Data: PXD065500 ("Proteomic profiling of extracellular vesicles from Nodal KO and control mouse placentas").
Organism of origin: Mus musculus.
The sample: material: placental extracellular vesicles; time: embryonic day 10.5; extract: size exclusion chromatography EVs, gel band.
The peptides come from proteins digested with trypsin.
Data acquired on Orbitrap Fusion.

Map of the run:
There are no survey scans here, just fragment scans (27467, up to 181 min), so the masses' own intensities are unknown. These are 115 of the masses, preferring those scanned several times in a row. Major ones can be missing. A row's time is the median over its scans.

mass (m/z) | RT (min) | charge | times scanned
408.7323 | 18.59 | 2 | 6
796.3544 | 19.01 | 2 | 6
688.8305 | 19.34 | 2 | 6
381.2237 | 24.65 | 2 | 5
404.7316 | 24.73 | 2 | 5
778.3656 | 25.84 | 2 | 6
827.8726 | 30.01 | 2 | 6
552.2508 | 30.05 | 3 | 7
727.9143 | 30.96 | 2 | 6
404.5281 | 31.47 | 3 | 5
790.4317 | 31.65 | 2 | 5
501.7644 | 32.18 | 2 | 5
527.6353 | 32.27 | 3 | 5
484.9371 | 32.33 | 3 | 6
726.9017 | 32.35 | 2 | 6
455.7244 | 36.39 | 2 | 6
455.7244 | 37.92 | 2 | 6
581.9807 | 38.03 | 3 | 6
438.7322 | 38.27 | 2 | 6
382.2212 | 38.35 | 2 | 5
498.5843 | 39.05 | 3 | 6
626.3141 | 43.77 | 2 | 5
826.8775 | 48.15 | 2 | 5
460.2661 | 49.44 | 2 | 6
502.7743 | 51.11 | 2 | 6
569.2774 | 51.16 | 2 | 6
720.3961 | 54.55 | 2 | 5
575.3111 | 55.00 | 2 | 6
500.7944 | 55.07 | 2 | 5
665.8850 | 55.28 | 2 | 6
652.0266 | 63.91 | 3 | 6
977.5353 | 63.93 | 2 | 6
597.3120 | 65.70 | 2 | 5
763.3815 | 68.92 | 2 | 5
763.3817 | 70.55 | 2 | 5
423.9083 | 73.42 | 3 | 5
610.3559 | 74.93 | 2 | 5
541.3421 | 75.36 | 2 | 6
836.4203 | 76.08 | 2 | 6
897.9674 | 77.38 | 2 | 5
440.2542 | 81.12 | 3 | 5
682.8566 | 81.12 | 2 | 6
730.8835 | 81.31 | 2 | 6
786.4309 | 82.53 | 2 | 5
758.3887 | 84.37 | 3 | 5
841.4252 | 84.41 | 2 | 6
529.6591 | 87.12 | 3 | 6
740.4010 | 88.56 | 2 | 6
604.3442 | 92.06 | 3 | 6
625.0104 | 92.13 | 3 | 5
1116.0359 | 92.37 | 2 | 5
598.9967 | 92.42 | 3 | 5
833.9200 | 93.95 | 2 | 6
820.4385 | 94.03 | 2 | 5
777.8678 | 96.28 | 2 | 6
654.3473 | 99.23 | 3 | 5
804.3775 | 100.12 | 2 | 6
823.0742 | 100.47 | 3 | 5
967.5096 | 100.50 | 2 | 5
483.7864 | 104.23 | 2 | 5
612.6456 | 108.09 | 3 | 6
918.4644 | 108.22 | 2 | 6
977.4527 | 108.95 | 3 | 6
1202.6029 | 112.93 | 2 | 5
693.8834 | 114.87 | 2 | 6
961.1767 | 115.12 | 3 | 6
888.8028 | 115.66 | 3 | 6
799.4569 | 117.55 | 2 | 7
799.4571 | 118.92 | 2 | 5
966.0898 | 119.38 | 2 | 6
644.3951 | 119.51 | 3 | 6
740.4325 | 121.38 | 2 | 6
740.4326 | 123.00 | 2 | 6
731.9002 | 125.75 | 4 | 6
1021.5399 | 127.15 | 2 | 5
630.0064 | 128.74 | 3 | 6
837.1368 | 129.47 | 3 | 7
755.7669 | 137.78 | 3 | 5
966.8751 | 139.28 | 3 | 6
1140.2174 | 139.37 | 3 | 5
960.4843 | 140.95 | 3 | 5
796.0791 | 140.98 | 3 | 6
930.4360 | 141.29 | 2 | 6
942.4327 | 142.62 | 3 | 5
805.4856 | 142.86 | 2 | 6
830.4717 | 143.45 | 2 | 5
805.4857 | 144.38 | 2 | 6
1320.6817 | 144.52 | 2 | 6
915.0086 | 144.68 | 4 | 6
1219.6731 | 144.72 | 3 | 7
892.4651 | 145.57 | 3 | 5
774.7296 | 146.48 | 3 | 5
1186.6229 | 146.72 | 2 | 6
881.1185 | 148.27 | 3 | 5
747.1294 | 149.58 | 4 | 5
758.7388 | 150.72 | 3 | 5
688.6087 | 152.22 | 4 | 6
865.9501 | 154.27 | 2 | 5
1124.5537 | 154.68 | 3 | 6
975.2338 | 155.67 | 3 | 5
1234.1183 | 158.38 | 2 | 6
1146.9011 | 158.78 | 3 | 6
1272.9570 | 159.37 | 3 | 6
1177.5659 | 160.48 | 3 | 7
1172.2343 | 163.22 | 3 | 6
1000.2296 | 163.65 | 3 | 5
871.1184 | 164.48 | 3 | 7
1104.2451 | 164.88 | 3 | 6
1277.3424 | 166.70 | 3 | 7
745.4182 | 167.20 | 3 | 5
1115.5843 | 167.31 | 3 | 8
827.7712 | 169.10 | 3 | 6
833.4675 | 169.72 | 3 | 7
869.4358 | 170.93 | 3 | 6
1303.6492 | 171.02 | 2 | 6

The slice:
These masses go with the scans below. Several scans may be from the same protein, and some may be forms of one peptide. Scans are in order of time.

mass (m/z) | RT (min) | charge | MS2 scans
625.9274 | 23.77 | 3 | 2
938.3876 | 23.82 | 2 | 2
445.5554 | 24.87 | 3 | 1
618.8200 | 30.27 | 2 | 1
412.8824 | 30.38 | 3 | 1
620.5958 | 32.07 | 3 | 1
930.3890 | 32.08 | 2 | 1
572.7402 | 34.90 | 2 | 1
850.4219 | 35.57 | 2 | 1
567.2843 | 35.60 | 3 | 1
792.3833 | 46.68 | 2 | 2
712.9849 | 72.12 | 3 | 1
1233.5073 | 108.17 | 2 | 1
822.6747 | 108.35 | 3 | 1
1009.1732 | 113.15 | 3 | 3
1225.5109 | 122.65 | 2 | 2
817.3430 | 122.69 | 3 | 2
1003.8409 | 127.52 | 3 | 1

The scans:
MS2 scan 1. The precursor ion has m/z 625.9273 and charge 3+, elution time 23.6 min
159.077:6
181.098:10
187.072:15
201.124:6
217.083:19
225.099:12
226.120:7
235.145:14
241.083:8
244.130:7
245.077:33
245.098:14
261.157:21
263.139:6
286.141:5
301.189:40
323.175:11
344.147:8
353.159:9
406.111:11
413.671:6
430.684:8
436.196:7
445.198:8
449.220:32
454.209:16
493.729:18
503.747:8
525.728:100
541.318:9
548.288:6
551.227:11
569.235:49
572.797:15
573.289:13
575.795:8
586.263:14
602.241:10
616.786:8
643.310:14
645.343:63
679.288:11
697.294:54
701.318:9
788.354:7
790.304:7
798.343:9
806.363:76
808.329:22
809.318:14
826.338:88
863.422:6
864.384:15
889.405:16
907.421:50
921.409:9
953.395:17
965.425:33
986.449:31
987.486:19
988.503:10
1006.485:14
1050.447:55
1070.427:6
Fragment ions: internal-TD 217.083 | b2 225.099 | y2-17 244.130 | internal-PM[+15.9949] 245.098 | y2 261.157 | y6(2+) 323.175 | b3 353.159 | internal-PM[+15.9949]C[+58.0055] 406.111 | b7(2+) 413.671 | b4-18 436.196 | y4 449.220 | b4 454.209 | y9-64(2+) 493.729 | y9(2+) 525.728 | y5 548.288 | b5-18 551.227 | b5 569.235 | internal-PM[+15.9949]C[+58.0055]PV 602.241 | y6 645.343 | b6-18 679.288 | b6 697.294 | a7 798.343 | y7 806.363 | b7-17 809.318 | b7 826.338 | y8-64 889.405 | y8 953.395 | y9-64 986.449 | y9 1050.447 | b9 1070.427
Best candidate: HSQTDQEPM[+15.9949]C[+58.0055]PVGMNK, probability 0.90
From: Collagen alpha-2(IV) chain (Col4a2, P08122)

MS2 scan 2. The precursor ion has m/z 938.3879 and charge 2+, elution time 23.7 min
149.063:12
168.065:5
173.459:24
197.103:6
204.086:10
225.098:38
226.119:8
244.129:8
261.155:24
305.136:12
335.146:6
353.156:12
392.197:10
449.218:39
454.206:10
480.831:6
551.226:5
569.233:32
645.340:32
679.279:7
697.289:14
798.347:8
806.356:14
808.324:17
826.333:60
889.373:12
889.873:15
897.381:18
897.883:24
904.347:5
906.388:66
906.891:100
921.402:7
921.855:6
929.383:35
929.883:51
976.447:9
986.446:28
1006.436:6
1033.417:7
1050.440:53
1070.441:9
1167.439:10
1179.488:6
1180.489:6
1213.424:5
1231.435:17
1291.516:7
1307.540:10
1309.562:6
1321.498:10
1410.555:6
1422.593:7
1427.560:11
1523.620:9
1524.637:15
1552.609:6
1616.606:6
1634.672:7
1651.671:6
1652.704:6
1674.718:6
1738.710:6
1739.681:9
The same neutral mass as scan 1, in a different charge state and at about the same time. Recurring here: scan 1's b5, b6, b7, y2, y4, y6, y7 and y9.
Fragment ions: a2 197.103 | b2 225.098 | y2-17 244.129 | y2 261.155 | b3-18 335.146 | b3 353.156 | y3 392.197 | y4 449.218 | b4 454.206 | b5-18 551.226 | b5 569.233 | y6 645.340 | b6-18 679.279 | b6 697.289 | a7 798.347 | y7 806.356 | b14(2+) 808.324 | b7 826.333 | precursor-64(2+) 906.388 | precursor-64(2+) M+1 906.891 | precursor-18(2+) 929.383 | precursor-17(2+) 929.883 | y9-64 986.446 | b9-64 1006.436 | y9-17 1033.417 | y9 1050.440 | b10-64 1167.439 | y10 1179.488 | y10 M+1 1180.489 | b10-18 1213.424 | b10 1231.435 | y11 1307.540 | b12 1427.560 | y13 1523.620 | y13 M+1 1524.637 | y14-17 1634.672 | y14 1651.671 | y15-64 1674.718 | y15 1738.710
Best candidate: HSQTDQEPM[+15.9949]C[+58.0055]PVGMNK, probability 0.90
From: Collagen alpha-2(IV) chain (Col4a2, P08122)

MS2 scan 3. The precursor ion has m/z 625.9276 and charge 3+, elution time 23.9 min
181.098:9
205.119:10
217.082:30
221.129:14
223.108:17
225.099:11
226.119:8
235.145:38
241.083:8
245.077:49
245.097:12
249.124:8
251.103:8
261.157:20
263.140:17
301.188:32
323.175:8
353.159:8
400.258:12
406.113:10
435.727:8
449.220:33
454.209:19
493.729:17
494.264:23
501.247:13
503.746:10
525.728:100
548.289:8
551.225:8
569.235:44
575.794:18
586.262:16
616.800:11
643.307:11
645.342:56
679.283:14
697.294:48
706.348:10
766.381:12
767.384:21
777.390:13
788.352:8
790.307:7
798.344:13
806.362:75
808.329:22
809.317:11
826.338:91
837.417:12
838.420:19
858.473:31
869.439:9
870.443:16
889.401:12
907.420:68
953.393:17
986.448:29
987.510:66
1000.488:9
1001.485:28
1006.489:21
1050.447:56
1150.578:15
Same neutral mass as scan 2, in a different charge state and at about the same time. The peaks in common include that scan's b5, b6, b7, y2, y4, y6, y7 and y9.
Fragment ions: internal-TD 217.082 | b2 225.099 | internal-PM[+15.9949] 245.097 | y2 261.157 | y6(2+) 323.175 | b3 353.159 | internal-PM[+15.9949]C[+58.0055] 406.113 | y4 449.220 | b4 454.209 | y9-64(2+) 493.729 | y9(2+) 525.728 | y5 548.289 | b5-18 551.225 | b5 569.235 | y6 645.342 | b6-18 679.283 | b6 697.294 | a7 798.344 | y7 806.362 | b7-17 809.317 | b7 826.338 | y8-64 889.401 | y8 953.393 | y9-64 986.448 | y9 1050.447
Best candidate: HSQTDQEPM[+15.9949]C[+58.0055]PVGMNK, probability 0.90
From: Collagen alpha-2(IV) chain (Col4a2, P08122)

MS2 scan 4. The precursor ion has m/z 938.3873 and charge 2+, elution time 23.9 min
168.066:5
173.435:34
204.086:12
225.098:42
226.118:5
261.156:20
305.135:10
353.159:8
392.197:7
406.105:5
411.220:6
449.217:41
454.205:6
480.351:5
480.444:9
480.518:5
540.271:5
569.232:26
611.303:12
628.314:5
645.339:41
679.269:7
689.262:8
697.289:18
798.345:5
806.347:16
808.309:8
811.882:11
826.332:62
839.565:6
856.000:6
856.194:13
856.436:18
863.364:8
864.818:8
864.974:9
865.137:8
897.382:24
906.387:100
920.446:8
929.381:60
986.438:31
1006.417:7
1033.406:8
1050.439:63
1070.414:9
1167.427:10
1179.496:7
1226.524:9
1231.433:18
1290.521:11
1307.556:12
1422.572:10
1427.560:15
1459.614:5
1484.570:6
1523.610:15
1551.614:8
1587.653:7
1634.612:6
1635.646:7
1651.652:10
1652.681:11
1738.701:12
The same neutral mass as scan 1, in a different charge state and at about the same time. Recurring here: scan 1's b6, b7, b9, y2, y4, y6, y7 and y9.
Fragment ions: b2 225.098 | y2 261.156 | b3 353.159 | y3 392.197 | internal-PM[+15.9949]C[+58.0055] 406.105 | y4 449.217 | b4 454.205 | b5 569.232 | y6-17 628.314 | y6 645.339 | b6-18 679.269 | b6 697.289 | a7 798.345 | y7 806.347 | b14(2+) 808.309 | b7 826.332 | precursor-64(2+) 906.387 | precursor-18(2+) 929.381 | y9-64 986.438 | b9-64 1006.417 | y9-17 1033.406 | y9 1050.439 | b9 1070.414 | b10-64 1167.427 | y10 1179.496 | b10 1231.433 | y11-17 1290.521 | y11 1307.556 | y12 1422.572 | b12 1427.560 | y13-64 1459.614 | b13 1484.570 | y13 1523.610 | b14-64 1551.614 | y14 1651.652 | y14 M+1 1652.681 | y15 1738.701
Best candidate: HSQTDQEPM[+15.9949]C[+58.0055]PVGMNK, probability 0.90
From: Collagen alpha-2(IV) chain (Col4a2, P08122)

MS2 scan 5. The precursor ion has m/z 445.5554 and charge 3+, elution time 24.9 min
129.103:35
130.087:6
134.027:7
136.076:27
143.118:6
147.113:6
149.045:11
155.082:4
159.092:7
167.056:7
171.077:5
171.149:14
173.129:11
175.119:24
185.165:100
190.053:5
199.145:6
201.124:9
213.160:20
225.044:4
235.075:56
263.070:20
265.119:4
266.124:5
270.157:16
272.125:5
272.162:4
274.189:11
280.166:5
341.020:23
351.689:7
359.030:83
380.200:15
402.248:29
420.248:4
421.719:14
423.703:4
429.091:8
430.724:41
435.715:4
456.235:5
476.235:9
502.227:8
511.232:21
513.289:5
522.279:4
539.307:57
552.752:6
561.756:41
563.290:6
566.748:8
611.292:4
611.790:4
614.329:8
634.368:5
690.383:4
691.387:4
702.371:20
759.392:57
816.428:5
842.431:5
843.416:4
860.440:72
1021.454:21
Fragment ions: immonium Y 136.076 | internal-VT-28 173.129 | y1 175.119 | a2 185.165 | internal-VT 201.124 | b2 213.160 | internal-TC[+58.0055]-28 235.075 | internal-TC[+58.0055] 263.070 | internal-HQ 266.124 | y4(2+) 270.157 | y2 274.189 | y5(2+) 351.689 | y6(2+) 380.200 | y3 402.248 | y7-18(2+) 421.719 | y7(2+) 430.724 | y8-18(2+) 502.227 | y8(2+) 511.232 | y4-17 522.279 | y4 539.307 | y9-18(2+) 552.752 | y9(2+) 561.756 | y10(2+) 611.292 | y10(2+) M+1 611.790 | y5 702.371 | y6 759.392 | y7-18 842.431 | y7-17 843.416 | y7 860.440 | y8 1021.454
Best candidate: LVTC[+58.0055]TGYHQVR, probability 0.90
From: WD repeat-containing protein 74 (Wdr74, Q8VCG3)

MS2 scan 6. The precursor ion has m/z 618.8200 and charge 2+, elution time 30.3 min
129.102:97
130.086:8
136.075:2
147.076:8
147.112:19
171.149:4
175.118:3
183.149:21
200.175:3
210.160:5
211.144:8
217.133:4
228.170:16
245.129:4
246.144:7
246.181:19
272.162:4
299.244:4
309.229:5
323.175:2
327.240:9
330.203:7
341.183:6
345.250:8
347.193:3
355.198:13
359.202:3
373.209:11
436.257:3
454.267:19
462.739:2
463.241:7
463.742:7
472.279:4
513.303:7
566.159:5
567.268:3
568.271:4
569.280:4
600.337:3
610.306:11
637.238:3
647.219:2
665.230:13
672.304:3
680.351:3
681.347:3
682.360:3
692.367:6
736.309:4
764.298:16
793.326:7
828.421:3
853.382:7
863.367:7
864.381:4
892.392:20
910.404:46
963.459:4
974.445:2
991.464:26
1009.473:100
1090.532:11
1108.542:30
Fragment ions: y1-18 129.102 | y1-17 130.086 | y1 147.112 | a2 200.175 | b2-18 210.160 | b2-17 211.144 | b2 228.170 | y2 246.181 | a3 299.244 | b3-18 309.229 | b3 327.240 | y3 345.250 | precursor-17(2+) 610.306 | y6 692.367 | b7 793.326 | y7 853.382 | b8 892.392 | y8 910.404 | a9 963.459 | b9-17 974.445 | b9 991.464 | y9 1009.473 | b10 1090.532 | y10 1108.542
Best candidate: KVVGC[+58.0055]SC[+58.0055]VVVK, probability 0.90
From: Small ribosomal subunit protein eS12 (Rps12, P63323)

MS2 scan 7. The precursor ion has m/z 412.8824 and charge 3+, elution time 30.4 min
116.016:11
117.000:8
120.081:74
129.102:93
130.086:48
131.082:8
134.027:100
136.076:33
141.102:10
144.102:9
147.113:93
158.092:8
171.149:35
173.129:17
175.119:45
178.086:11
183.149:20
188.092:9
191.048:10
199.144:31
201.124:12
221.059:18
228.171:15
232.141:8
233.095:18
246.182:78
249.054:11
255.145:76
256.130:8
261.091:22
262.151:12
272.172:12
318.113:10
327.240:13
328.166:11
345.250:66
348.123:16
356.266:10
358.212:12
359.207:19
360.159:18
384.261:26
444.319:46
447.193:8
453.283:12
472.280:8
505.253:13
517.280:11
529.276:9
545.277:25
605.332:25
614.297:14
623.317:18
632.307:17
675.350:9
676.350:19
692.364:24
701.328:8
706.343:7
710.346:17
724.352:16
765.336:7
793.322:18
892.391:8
Same neutral mass as scan 6, in a different charge state and at about the same time. Shared peaks include that scan's b2, b3, b7, b8, y1, y2, y3 and y6.
Fragment ions: y1-18 129.102 | y1-17 130.086 | y1 147.113 | y3(2+) 173.129 | b2 228.171 | y2 246.182 | internal-VGC[+58.0055] 318.113 | b3 327.240 | y3 345.250 | internal-SC[+58.0055]V 348.123 | a4 356.266 | internal-C[+58.0055]VV 360.159 | b4 384.261 | y4 444.319 | y8-17(2+) 447.193 | a5 517.280 | b5 545.277 | y5 605.332 | b6-18 614.297 | b6 632.307 | y6 692.364 | a7 765.336 | b7 793.322 | b8 892.391
Best candidate: KVVGC[+58.0055]SC[+58.0055]VVVK, probability 0.90
From: Small ribosomal subunit protein eS12 (Rps12, P63323)

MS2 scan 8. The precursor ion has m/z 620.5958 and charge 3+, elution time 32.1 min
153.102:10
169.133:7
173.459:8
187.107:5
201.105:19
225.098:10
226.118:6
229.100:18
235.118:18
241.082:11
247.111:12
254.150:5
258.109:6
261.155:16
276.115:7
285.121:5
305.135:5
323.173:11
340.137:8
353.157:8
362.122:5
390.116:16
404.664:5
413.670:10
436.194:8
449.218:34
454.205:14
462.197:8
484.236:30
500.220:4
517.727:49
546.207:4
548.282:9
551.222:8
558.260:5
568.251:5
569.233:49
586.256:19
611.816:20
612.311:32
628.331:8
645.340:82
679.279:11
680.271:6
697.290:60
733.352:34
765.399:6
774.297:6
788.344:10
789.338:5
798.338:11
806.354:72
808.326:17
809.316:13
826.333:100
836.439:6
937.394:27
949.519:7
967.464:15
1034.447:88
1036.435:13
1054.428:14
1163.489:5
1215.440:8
Relative to scan 4, this peptide measures about 15.99 Da lighter. The peaks in common include scan 4's b4, b5, b6, b7, y2, y4, y6 and y7. Moved by the same mass: scan 4's b9 to 1054.428, b10 to 1215.440, y9 to 1034.447, y10 to 1163.489.
Fragment ions: internal-PM-28 201.105 | b2 225.098 | internal-PM 229.100 | internal-PVG 254.150 | internal-QE 258.109 | y2 261.155 | b5-18(2+) 276.115 | b5(2+) 285.121 | y6(2+) 323.173 | b3 353.157 | internal-PMC[+58.0055] 390.116 | b7-18(2+) 404.664 | b7(2+) 413.670 | b4-18 436.194 | y4 449.218 | b4 454.205 | b8(2+) 462.197 | y9(2+) 517.727 | y5 548.282 | b5-18 551.222 | b5 569.233 | y6 645.340 | b6-18 679.279 | b6-17 680.271 | b6 697.290 | a7 798.338 | y7 806.354 | b7-18 808.326 | b7-18 M+1 809.316 | b7 826.333 | y8 937.394 | y9 1034.447 | b9 1054.428 | y10 1163.489 | b10 1215.440
Best candidate: HSQTDQEPMC[+58.0055]PVGMNK, probability 0.90
From: Collagen alpha-2(IV) chain (Col4a2, P08122)

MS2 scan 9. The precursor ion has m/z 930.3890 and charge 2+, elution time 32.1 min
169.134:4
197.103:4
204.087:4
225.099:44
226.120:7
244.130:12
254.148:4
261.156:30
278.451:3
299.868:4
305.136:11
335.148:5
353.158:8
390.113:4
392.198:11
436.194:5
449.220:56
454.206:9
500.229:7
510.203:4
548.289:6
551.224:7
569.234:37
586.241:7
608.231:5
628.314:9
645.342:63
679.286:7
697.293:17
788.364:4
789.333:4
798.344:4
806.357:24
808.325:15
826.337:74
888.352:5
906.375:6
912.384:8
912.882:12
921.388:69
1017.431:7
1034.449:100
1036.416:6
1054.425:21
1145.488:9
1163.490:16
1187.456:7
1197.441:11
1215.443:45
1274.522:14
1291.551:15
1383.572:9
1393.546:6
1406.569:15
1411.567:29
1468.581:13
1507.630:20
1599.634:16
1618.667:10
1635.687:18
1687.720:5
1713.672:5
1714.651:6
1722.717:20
Same neutral mass as scan 8, in a different charge state and at about the same time. Shared peaks include that scan's b10, y2, y4, y5, y6, y7, y9 and y10.
Fragment ions: a2 197.103 | b2 225.099 | y2-17 244.130 | internal-PVG 254.148 | y2 261.156 | b3-18 335.148 | b3 353.158 | internal-PMC[+58.0055] 390.113 | y3 392.198 | b4-18 436.194 | y4 449.220 | b4 454.206 | y5 548.289 | b5-18 551.224 | b5 569.234 | internal-PMC[+58.0055]PV 586.241 | b10(2+) 608.231 | y6-17 628.314 | y6 645.342 | b6-18 679.286 | b6 697.293 | y7-17 789.333 | a7 798.344 | y7 806.357 | b7-18 808.325 | b7 826.337 | precursor-18(2+) 921.388 | y9-17 1017.431 | y9 1034.449 | b9-18 1036.416 | b9 1054.425 | y10-18 1145.488 | y10 1163.490 | a10 1187.456 | b10-18 1197.441 | b10 1215.443 | y11-17 1274.522 | y11 1291.551 | a12 1383.572 | b12-18 1393.546 | y12 1406.569 | b12 1411.567 | b13 1468.581 | y13 1507.630 | b14 1599.634 | y14-17 1618.667 | y14 1635.687 | b15 1713.672 | b15 M+1 1714.651 | y15 1722.717
Best candidate: HSQTDQEPMC[+58.0055]PVGMNK, probability 0.90
From: Collagen alpha-2(IV) chain (Col4a2, P08122)

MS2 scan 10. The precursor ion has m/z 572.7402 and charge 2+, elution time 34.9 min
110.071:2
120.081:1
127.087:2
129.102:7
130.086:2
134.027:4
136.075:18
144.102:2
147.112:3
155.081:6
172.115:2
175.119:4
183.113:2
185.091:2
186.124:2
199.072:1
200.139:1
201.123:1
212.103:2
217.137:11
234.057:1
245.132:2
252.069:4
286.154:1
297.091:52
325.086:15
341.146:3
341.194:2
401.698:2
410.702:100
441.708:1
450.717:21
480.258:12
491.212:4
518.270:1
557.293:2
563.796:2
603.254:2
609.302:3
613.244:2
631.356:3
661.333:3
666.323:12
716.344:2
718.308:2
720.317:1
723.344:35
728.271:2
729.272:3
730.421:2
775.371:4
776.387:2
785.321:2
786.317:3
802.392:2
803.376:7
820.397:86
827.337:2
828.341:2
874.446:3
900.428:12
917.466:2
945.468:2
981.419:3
Fragment ions: immonium F 120.081 | internal-PG-28 127.087 | immonium Y 136.075 | internal-PG 155.081 | y1 175.119 | internal-PGG 212.103 | a2 297.091 | b2 325.086 | internal-PGGE 341.146 | y8-18(2+) 401.698 | y8(2+) 410.702 | y4 480.258 | y9(2+) 491.212 | y5 609.302 | y6 666.323 | y7 723.344 | y8-18 802.392 | y8-17 803.376 | y8 820.397 | y9 981.419
Best candidate: YC[+58.0055]PGGEGTFR, probability 0.90
From: WD repeat-containing protein 74 (Wdr74, Q8VCG3)

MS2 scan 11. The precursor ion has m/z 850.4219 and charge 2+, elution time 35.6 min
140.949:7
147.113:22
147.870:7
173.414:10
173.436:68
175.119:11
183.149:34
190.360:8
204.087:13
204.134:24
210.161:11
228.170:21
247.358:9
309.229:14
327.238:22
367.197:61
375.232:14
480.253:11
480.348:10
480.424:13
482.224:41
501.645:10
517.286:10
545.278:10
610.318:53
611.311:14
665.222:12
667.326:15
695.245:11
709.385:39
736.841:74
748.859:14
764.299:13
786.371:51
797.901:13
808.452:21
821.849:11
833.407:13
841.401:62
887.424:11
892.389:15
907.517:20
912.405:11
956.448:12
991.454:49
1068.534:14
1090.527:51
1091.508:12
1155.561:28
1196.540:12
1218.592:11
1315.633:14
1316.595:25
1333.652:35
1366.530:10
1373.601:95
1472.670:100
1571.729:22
Compared with scan 6, the neutral mass is about 463.20 Da heavier. The peaks in common include that scan's b2, b3, b8, b9, b10 and y1. Moved by the same mass: that scan's y2 to 709.385 (y6 here), y3 to 808.452 (y7 here), y6 to 1155.561 (y10 here), y7 to 1316.595 (y11 here), y8 to 1373.601 (y12 here).
Fragment ions: y1 147.113 | y2 204.134 | b2-18 210.161 | b2 228.170 | b3-18 309.229 | b3 327.238 | y3 367.197 | y4 482.224 | a5 517.286 | b5 545.278 | y5 610.318 | y5 M+1 611.311 | b12(2+) 667.326 | y6 709.385 | y13(2+) 736.841 | b13(2+) 748.859 | y14(2+) 786.371 | y7 808.452 | b8 892.389 | y8 907.517 | b9 991.454 | y9 1068.534 | b10 1090.527 | y10 1155.561 | b12-18 1315.633 | y11 1316.595 | b12 1333.652 | y12 1373.601 | y13 1472.670 | y14 1571.729
Best candidate: KVVGC[+58.0055]SC[+58.0055]VVVKDYGK, probability 0.90
From: Small ribosomal subunit protein eS12 (Rps12, P63323)

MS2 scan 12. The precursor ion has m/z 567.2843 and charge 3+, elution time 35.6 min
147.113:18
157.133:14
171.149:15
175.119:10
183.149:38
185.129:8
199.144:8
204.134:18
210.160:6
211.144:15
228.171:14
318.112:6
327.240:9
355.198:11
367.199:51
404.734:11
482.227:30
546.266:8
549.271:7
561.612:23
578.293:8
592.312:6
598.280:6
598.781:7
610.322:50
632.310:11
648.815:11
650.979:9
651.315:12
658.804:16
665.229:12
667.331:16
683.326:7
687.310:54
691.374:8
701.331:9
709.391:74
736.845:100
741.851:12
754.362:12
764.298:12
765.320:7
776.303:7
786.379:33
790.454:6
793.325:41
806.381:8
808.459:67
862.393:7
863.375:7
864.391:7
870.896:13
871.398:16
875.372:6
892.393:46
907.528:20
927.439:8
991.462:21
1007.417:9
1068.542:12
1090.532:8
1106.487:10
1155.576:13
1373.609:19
The same neutral mass as scan 11, in a different charge state and at about the same time. The peaks in common include scan 11's y6, y7, y8, y9, y10, y12, y13(2+) and y14(2+).
Fragment ions: y1 147.113 | internal-VV-28 171.149 | internal-VV 199.144 | y2 204.134 | b2-18 210.160 | b2-17 211.144 | b2 228.171 | internal-VGC[+58.0055] 318.112 | b3 327.240 | y6(2+) 355.198 | y3 367.199 | y7(2+) 404.734 | y4 482.227 | precursor-17(3+) 561.612 | y10(2+) 578.293 | y5-18 592.312 | y5 610.322 | b6 632.310 | y11(2+) 658.804 | b12(2+) 667.331 | y12(2+) 687.310 | y6-18 691.374 | y6 709.391 | y13(2+) 736.845 | a7 765.320 | b7-17 776.303 | y14(2+) 786.379 | y7-18 790.454 | b7 793.325 | y7 808.459 | a8 864.391 | b8-17 875.372 | b8 892.393 | y8 907.528 | b9 991.462 | y9 1068.542 | b10 1090.532 | y10 1155.576 | y12 1373.609
Best candidate: KVVGC[+58.0055]SC[+58.0055]VVVKDYGK, probability 0.90
From: Small ribosomal subunit protein eS12 (Rps12, P63323)

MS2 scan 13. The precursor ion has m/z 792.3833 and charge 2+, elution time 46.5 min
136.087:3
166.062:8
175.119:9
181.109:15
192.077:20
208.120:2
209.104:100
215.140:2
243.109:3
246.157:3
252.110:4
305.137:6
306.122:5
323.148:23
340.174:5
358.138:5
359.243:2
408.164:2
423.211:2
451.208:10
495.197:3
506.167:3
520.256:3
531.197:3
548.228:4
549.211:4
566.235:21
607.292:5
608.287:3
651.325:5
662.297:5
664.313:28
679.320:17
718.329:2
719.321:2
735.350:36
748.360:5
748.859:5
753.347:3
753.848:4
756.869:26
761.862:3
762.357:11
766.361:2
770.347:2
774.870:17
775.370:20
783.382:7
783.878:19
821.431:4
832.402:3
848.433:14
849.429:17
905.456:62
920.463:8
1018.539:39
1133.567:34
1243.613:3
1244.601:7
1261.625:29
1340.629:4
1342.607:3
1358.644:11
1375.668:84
Fragment ions: y1 175.119 | a2 181.109 | b2 209.104 | internal-NQ 243.109 | y2 246.157 | internal-HN 252.110 | b3-18 305.137 | b3-17 306.122 | b3 323.148 | internal-NQD 358.138 | y3 359.243 | a4 423.211 | b4 451.208 | internal-HNQD 495.197 | y4 520.256 | b5-18 548.228 | b5-17 549.211 | b5 566.235 | y5 607.292 | y5 M+1 608.287 | a6 651.325 | b6-17 662.297 | y6 664.313 | b6 679.320 | b7-18 718.329 | b7-17 719.321 | y7 735.350 | y14-17(2+) 748.360 | y14-17(2+) M+1 748.859 | y14(2+) 756.869 | precursor-18(2+) 783.382 | precursor-17(2+) 783.878 | a8 821.431 | b8-17 832.402 | y8 848.433 | b8 849.429 | y9 905.456 | b9 920.463 | y10 1018.539 | y11 1133.567 | y12-18 1243.613 | y12-17 1244.601 | y12 1261.625 | y13-17 1358.644 | y13 1375.668
Best candidate: AHNQDLGLAGSC[+58.0055]LAR, probability 0.90
From: Collagen alpha-2(IV) chain (Col4a2, P08122)

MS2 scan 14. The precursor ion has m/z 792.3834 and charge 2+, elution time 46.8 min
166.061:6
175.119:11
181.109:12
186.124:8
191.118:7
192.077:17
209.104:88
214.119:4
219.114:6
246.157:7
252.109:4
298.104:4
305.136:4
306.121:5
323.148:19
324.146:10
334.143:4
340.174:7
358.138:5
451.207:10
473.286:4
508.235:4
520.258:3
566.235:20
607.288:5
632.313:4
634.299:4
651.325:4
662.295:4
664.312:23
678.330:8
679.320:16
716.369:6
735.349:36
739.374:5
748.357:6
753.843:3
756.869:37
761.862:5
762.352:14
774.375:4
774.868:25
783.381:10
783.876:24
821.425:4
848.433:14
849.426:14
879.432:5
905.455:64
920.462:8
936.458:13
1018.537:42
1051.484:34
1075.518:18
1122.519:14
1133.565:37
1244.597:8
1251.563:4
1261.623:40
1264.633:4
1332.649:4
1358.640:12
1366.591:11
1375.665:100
The same precursor as scan 13 and at about the same time. The peaks in common include scan 13's y7, y8, y9, y10, y11, y12, y13 and y14(2+).
Fragment ions: y1 175.119 | a2 181.109 | b2 209.104 | y2 246.157 | internal-HN 252.109 | b3-18 305.136 | b3-17 306.121 | b3 323.148 | internal-NQD 358.138 | b4 451.207 | y4 520.258 | b5 566.235 | y5 607.288 | a6 651.325 | b6-17 662.295 | y6 664.312 | b6 679.320 | y7 735.349 | y14-17(2+) 748.357 | y14(2+) 756.869 | precursor-18(2+) 783.381 | precursor-17(2+) 783.876 | a8 821.425 | y8 848.433 | b8 849.426 | y9 905.455 | b9 920.462 | y10 1018.537 | y11 1133.565 | y12-17 1244.597 | y12 1261.623 | y13-17 1358.640 | y13 1375.665
Best candidate: AHNQDLGLAGSC[+58.0055]LAR, probability 0.90
From: Collagen alpha-2(IV) chain (Col4a2, P08122)

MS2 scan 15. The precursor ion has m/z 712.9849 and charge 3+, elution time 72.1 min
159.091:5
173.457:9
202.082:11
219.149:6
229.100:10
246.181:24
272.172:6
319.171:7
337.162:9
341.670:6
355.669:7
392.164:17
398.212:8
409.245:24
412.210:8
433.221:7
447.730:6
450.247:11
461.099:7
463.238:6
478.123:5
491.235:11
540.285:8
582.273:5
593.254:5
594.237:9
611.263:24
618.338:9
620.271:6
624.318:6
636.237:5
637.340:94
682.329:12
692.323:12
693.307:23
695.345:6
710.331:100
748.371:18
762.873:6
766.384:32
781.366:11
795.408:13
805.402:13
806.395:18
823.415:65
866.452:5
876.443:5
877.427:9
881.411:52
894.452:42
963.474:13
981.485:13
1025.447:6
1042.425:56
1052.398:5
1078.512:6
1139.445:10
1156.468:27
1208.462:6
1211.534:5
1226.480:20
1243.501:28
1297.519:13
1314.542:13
Fragment ions: internal-SN 202.082 | internal-PM 229.100 | y2 246.181 | y5(2+) 319.171 | b3 337.162 | b6(2+) 355.669 | internal-PMY 392.164 | y3 409.245 | b7(2+) 412.210 | b4-17 433.221 | b8(2+) 447.730 | b4 450.247 | internal-SNC[+58.0055]D 478.123 | internal-PMYV 491.235 | y4 540.285 | b5-18 593.254 | b5-17 594.237 | b5 611.263 | y5 637.340 | a6 682.329 | b6-18 692.323 | b6-17 693.307 | b6 710.331 | y6-18 748.371 | y6 766.384 | b7-18 805.402 | b7-17 806.395 | b7 823.415 | a8 866.452 | b8-18 876.443 | b8-17 877.427 | y7 881.411 | b8 894.452 | b9-18 963.474 | b9 981.485 | y8 1042.425 | y9-17 1139.445 | y9 1156.468 | y10-17 1226.480 | y10 1243.501 | y11-17 1297.519 | y11 1314.542
Best candidate: QAHLC[+58.0055]VLASNC[+58.0055]DEPMYVK, probability 0.90
From: Small ribosomal subunit protein eS12 (Rps12, P63323)

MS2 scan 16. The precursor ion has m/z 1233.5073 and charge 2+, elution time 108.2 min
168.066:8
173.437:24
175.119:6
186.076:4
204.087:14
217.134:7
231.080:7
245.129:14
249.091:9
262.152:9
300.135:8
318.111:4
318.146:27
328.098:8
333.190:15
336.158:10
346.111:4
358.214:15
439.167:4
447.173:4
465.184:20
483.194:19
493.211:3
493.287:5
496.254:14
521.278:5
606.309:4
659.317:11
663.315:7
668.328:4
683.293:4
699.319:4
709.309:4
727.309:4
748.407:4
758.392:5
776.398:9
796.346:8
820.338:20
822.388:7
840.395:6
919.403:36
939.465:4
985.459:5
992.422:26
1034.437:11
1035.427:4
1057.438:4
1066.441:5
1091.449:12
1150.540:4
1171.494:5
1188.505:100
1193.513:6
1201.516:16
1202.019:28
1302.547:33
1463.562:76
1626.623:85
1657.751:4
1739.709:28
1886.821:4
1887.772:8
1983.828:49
Fragment ions: y1 175.119 | internal-TM[+15.9949]-18 231.080 | y2-17 245.129 | internal-TM[+15.9949] 249.091 | y2 262.152 | b3-18 318.146 | y3 333.190 | b3 336.158 | internal-PFL 358.214 | b4-18 465.184 | b4 483.194 | internal-TM[+15.9949]PF 493.211 | y4 496.254 | internal-PFLY 521.278 | y5 659.317 | b6-64 663.315 | a6 699.319 | b6-18 709.309 | b6 727.309 | b7-64 776.398 | internal-PFLYC[+58.0055]N 796.346 | y6 820.338 | b7-18 822.388 | b7 840.395 | y7 919.403 | b8-64 939.465 | b8-18 985.459 | y16(2+) 992.422 | y8 1034.437 | y8 M+1 1035.427 | y17-17(2+) 1057.438 | y9 1091.449 | y10 1188.505 | precursor-64(2+) 1201.516 | precursor-64(2+) M+1 1202.019 | y11 1302.547 | y12 1463.562 | y13 1626.623 | y14 1739.709 | y16 1983.828
Best candidate: FSTM[+15.9949]PFLYC[+58.0055]NPGDVC[+58.0055]YYASR, probability 0.90
From: Collagen alpha-2(IV) chain (Col4a2, P08122)

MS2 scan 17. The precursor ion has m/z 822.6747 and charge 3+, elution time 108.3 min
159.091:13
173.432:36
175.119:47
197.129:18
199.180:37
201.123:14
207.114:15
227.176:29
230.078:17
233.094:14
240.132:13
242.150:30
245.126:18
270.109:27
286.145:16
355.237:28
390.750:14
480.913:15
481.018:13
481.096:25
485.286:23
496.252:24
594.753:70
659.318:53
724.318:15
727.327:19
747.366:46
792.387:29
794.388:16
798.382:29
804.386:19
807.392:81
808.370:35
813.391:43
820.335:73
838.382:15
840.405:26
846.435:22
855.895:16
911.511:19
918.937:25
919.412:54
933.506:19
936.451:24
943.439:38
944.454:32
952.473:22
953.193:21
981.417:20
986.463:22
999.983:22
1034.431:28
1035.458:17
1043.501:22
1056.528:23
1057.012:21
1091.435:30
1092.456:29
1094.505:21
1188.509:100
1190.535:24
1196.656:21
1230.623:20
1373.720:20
The same neutral mass as scan 16, at another charge and at about the same time. Shared peaks include scan 16's y1, y4, y5, y6, y7, y8, y9 and y10.
Fragment ions: y1 175.119 | a2 207.114 | y2-17 245.126 | internal-PGD 270.109 | y4 496.252 | y10(2+) 594.753 | y5 659.318 | b6 727.327 | y6 820.335 | b7 840.405 | y7 919.412 | y8 1034.431 | y9 1091.435 | y9 M+1 1092.456 | y10 1188.509
Best candidate: FSTM[+15.9949]PFLYC[+58.0055]NPGDVC[+58.0055]YYASR, probability 0.90
From: Collagen alpha-2(IV) chain (Col4a2, P08122)

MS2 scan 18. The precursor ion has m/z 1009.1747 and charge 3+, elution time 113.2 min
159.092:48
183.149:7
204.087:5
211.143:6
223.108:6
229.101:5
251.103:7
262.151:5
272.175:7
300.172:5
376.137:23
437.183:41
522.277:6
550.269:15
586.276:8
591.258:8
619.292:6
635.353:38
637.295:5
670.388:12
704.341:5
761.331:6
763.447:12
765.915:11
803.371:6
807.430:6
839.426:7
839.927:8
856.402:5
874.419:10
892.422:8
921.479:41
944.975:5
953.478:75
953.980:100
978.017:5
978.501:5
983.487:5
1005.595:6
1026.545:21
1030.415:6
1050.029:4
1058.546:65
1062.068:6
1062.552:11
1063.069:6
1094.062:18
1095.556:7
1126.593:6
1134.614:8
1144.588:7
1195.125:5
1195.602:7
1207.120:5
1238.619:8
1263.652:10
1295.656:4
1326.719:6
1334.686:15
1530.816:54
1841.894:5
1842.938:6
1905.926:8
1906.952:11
Fragment ions: immonium W 159.092 | internal-PL-28 183.149 | internal-PL 211.143 | a2 223.108 | internal-PM 229.101 | b2 251.103 | y2 262.151 | internal-WL-28 272.175 | internal-WL 300.172 | internal-PMM(+15.99) 376.137 | b3 437.183 | a4 522.277 | b4 550.269 | internal-PLPMM(+15.99) 586.276 | b5-18 619.292 | y5 635.353 | b5 637.295 | y6 763.447 | y13(2+) 765.915 | b8-18 892.422 | y16-64(2+) 921.479 | y16-17(2+) 944.975 | y16(2+) 953.478 | y16(2+) M+1 953.980 | y18-64(2+) 1026.545 | y18-17(2+) 1050.029 | y18(2+) 1058.546 | y19-64(2+) 1062.068 | y19-64(2+) M+1 1062.552 | y19-64(2+) M+2 1063.069 | y19(2+) 1094.062 | y9 1134.614 | y20(2+) 1144.588 | y21(2+) 1195.125 | y22(2+) 1238.619 | y10 1263.652 | y11 1334.686 | y13 1530.816 | y16 1905.926 | y16 M+1 1906.952
Best candidate: SYWLSTTAPLPMM(+15.99)PVAEEEIKPYISR, probability 0.50; else SYWLSTTAPLPM(+15.99)MPVAEEEIKPYISR, probability 0.45
From: Collagen alpha-2(IV) chain (Col4a2, P08122)

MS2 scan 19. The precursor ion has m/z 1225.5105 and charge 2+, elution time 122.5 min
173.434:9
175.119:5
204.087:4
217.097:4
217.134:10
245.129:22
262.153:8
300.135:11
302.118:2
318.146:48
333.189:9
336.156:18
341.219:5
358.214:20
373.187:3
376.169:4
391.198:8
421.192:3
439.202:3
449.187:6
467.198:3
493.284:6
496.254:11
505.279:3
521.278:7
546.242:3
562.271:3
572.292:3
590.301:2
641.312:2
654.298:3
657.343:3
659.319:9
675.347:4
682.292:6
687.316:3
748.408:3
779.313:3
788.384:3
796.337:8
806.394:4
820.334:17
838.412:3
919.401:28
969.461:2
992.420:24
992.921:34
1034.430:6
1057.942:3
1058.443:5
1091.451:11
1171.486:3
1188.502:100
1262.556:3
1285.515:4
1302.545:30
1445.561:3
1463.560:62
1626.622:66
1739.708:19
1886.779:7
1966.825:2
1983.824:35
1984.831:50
Relative to scan 16, this peptide measures about 15.99 Da lighter. Shared peaks include scan 16's y9, y10, y11, y12, y13, y14, y16 and y16(2+). Moved by the same mass: scan 16's b4 to 467.198.
Fragment ions: y1 175.119 | b2-18 217.097 | internal-PF-28 217.134 | internal-PF 245.129 | y2 262.153 | b3-18 318.146 | y3 333.189 | b3 336.156 | internal-PFL 358.214 | internal-MPF 376.169 | a4 439.202 | b4-18 449.187 | b4 467.198 | y4 496.254 | internal-PFLY 521.278 | b5-18 546.242 | y5-18 641.312 | y5 659.319 | internal-PFLYC[+58.0055] 682.292 | internal-PFLYC[+58.0055]N 796.337 | b7-18 806.394 | y6 820.334 | y7 919.401 | b8-18 969.461 | y16(2+) 992.420 | y16(2+) M+1 992.921 | y8 1034.430 | y17(2+) 1057.942 | y17(2+) M+1 1058.443 | y9 1091.451 | y10-17 1171.486 | y10 1188.502 | y11-17 1285.515 | y11 1302.545 | y12-18 1445.561 | y12 1463.560 | y13 1626.622 | y14 1739.708 | y15 1886.779 | y16 1983.824 | y16 M+1 1984.831
Best candidate: FSTMPFLYC[+58.0055]NPGDVC[+58.0055]YYASR, probability 0.90
From: Collagen alpha-2(IV) chain (Col4a2, P08122)

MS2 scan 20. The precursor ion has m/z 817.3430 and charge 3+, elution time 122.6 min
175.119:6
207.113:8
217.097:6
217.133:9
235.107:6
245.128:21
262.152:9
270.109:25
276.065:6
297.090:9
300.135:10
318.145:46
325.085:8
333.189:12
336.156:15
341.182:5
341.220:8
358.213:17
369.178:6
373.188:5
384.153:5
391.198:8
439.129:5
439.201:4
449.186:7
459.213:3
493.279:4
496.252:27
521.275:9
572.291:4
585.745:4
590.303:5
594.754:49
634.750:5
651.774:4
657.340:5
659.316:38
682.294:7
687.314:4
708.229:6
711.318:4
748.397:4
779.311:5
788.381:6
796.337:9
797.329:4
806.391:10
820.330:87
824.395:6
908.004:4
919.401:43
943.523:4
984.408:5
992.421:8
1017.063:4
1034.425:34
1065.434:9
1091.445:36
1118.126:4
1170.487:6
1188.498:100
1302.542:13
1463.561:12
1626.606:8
Same neutral mass as scan 19, in a different charge state and at about the same time. Recurring here: scan 19's y7, y8, y9, y10, y11, y12, y13 and y16(2+).
Fragment ions: y1 175.119 | a2 207.113 | b2-18 217.097 | b2 235.107 | y2-17 245.128 | y2 262.152 | internal-PGD 270.109 | internal-C[+58.0055]N 276.065 | internal-YC[+58.0055]-28 297.090 | b3-18 318.145 | internal-YC[+58.0055] 325.085 | y3 333.189 | b3 336.156 | internal-PFL 358.213 | internal-PGDV 369.178 | internal-NPGD 384.153 | internal-YC[+58.0055]N 439.129 | b4-18 449.186 | y4 496.252 | internal-PFLY 521.275 | y10-18(2+) 585.745 | y10(2+) 594.754 | y11(2+) 651.774 | y5 659.316 | internal-PFLYC[+58.0055] 682.294 | b6 711.318 | internal-PFLYC[+58.0055]N 796.337 | internal-PFLYC[+58.0055]N M+1 797.329 | b7-18 806.391 | y6 820.330 | b7 824.395 | y7 919.401 | y16(2+) 992.421 | y8 1034.425 | y9 1091.445 | y10-18 1170.487 | y10 1188.498 | y11 1302.542 | y12 1463.561 | y13 1626.606
Best candidate: FSTMPFLYC[+58.0055]NPGDVC[+58.0055]YYASR, probability 0.90
From: Collagen alpha-2(IV) chain (Col4a2, P08122)

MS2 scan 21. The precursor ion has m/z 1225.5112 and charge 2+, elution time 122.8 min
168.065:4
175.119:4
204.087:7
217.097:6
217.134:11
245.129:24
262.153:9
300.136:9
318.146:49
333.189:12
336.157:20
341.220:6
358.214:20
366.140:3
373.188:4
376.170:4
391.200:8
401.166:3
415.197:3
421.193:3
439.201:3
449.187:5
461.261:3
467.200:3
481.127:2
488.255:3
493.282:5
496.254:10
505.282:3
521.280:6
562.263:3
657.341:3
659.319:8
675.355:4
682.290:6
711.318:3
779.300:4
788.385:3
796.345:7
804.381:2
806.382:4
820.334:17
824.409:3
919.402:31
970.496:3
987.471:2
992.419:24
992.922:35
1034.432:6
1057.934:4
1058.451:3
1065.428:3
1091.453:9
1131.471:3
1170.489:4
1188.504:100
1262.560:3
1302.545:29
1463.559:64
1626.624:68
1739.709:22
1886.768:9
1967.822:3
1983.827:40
Same neutral mass as scan 20, in a different charge state and at about the same time. Recurring here: scan 20's y7, y8, y9, y10, y11, y12, y13 and y16(2+).
Fragment ions: y1 175.119 | b2-18 217.097 | y2-17 245.129 | y2 262.153 | b3-18 318.146 | y3 333.189 | b3 336.157 | internal-PFL 358.214 | internal-MPF 376.170 | a4 439.201 | b4-18 449.187 | b4 467.200 | y4 496.254 | internal-PFLY 521.280 | y5 659.319 | internal-PFLYC[+58.0055] 682.290 | b6 711.318 | internal-PFLYC[+58.0055]N 796.345 | y6 820.334 | b7 824.409 | y7 919.402 | b8 987.471 | y16(2+) 992.419 | y16(2+) M+1 992.922 | y8 1034.432 | y17(2+) 1057.934 | y17(2+) M+1 1058.451 | y9 1091.453 | y10-18 1170.489 | y10 1188.504 | y11 1302.545 | y12 1463.559 | y13 1626.624 | y14 1739.709 | y15 1886.768 | y16 1983.827
Best candidate: FSTMPFLYC[+58.0055]NPGDVC[+58.0055]YYASR, probability 0.90
From: Collagen alpha-2(IV) chain (Col4a2, P08122)

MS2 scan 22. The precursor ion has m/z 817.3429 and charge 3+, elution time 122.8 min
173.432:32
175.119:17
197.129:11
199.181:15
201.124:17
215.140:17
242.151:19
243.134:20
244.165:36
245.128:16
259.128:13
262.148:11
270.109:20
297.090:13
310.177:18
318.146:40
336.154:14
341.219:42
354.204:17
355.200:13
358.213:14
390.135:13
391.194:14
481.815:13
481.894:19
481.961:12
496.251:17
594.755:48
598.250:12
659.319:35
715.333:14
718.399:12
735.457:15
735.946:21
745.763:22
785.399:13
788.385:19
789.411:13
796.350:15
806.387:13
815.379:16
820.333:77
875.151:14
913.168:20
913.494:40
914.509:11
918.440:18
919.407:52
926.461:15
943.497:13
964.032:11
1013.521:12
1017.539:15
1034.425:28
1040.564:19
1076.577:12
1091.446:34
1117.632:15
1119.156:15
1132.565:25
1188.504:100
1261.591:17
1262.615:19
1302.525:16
Same precursor as scan 20 and at about the same time. Recurring here: scan 20's y5, y6, y7, y8, y9, y10, y10(2+) and y11.
Fragment ions: y1 175.119 | y2-17 245.128 | y2 262.148 | internal-PGD 270.109 | b3-18 318.146 | b3 336.154 | internal-PFL 358.213 | y4 496.251 | y10(2+) 594.755 | y5 659.319 | b7-18 806.387 | y6 820.333 | y7 919.407 | y8 1034.425 | y9 1091.446 | y10 1188.504 | y11 1302.525
Best candidate: FSTMPFLYC[+58.0055]NPGDVC[+58.0055]YYASR, probability 0.90
From: Collagen alpha-2(IV) chain (Col4a2, P08122)

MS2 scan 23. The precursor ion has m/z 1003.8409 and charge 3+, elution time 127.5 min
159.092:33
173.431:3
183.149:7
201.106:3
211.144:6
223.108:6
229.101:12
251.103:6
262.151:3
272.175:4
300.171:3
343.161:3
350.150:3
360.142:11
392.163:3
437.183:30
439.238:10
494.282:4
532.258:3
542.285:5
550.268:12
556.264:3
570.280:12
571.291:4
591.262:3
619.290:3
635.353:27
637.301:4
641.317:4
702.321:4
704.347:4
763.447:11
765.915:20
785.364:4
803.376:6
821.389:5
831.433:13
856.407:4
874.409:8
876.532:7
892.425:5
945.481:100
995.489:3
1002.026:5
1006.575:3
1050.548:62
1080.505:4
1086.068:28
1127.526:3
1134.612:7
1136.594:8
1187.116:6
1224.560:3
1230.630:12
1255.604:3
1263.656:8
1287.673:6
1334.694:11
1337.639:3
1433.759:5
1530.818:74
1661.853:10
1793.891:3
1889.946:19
Fragment ions: immonium W 159.092 | internal-PL-28 183.149 | internal-PM-28 201.106 | internal-PL 211.144 | a2 223.108 | internal-PM 229.101 | b2 251.103 | y2 262.151 | internal-WL-28 272.175 | internal-WL 300.171 | internal-YW 350.150 | internal-PMM 360.142 | b3 437.183 | internal-PLPM 439.238 | y8-18(2+) 494.282 | b4-18 532.258 | b4 550.268 | internal-PMMPV 556.264 | internal-PLPMM 570.280 | internal-PLPMM M+1 571.291 | b5-18 619.290 | y5 635.353 | b5 637.301 | y6 763.447 | y13(2+) 765.915 | b7-18 821.389 | y14(2+) 831.433 | y7 876.532 | b8-18 892.425 | y16(2+) 945.481 | y17(2+) 1002.026 | y18(2+) 1050.548 | y19(2+) 1086.068 | y9 1134.612 | y20(2+) 1136.594 | y21(2+) 1187.116 | y22(2+) 1230.630 | y10 1263.656 | y11 1334.694 | y12 1433.759 | y13 1530.818 | y14 1661.853 | y16 1889.946
Best candidate: SYWLSTTAPLPMMPVAEEEIKPYISR, probability 0.99
From: Collagen alpha-2(IV) chain (Col4a2, P08122)

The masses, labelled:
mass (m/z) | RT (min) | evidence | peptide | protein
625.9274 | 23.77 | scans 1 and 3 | HSQTDQEPM[+15.9949]C[+58.0055]PVGMNK | Col4a2
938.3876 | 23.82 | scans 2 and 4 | HSQTDQEPM[+15.9949]C[+58.0055]PVGMNK | Col4a2
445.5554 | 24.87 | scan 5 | LVTC[+58.0055]TGYHQVR | Wdr74
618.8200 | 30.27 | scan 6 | KVVGC[+58.0055]SC[+58.0055]VVVK | Rps12
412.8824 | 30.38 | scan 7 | KVVGC[+58.0055]SC[+58.0055]VVVK | Rps12
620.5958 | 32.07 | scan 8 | HSQTDQEPMC[+58.0055]PVGMNK | Col4a2
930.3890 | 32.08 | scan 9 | HSQTDQEPMC[+58.0055]PVGMNK | Col4a2
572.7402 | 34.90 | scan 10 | YC[+58.0055]PGGEGTFR | Wdr74
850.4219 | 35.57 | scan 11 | KVVGC[+58.0055]SC[+58.0055]VVVKDYGK | Rps12
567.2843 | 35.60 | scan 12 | KVVGC[+58.0055]SC[+58.0055]VVVKDYGK | Rps12
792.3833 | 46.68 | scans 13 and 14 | AHNQDLGLAGSC[+58.0055]LAR | Col4a2
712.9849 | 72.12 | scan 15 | QAHLC[+58.0055]VLASNC[+58.0055]DEPMYVK | Rps12
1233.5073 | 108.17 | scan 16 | FSTM[+15.9949]PFLYC[+58.0055]NPGDVC[+58.0055]YYASR | Col4a2
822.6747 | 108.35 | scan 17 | FSTM[+15.9949]PFLYC[+58.0055]NPGDVC[+58.0055]YYASR | Col4a2
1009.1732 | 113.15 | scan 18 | SYWLSTTAPLPMM(+15.99)PVAEEEIKPYISR (site uncertain) | Col4a2
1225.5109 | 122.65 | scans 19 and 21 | FSTMPFLYC[+58.0055]NPGDVC[+58.0055]YYASR | Col4a2
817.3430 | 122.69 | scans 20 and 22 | FSTMPFLYC[+58.0055]NPGDVC[+58.0055]YYASR | Col4a2
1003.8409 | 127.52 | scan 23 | SYWLSTTAPLPMMPVAEEEIKPYISR | Col4a2

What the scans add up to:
- Scans 1, 2, 3, 4, 8, 9, 13, 14, 16, 17, 18, 19, 20, 21, 22 and 23: 4 peptides of Collagen alpha-2(IV) chain (Col4a2, P08122). These scans cover residues 1490-1505, 1521-1555 and 1559-1584 of its 1707 residues.
- Scans 5 and 10: 2 peptides of WD repeat-containing protein 74 (Wdr74, Q8VCG3). These scans cover residues 82-91 and 198-208 of its 384 residues.
- Scans 6, 7, 11, 12 and 15: 3 peptides of Small ribosomal subunit protein eS12 (Rps12, P63323). These scans cover residues 46-63 and 102-116 of its 132 residues.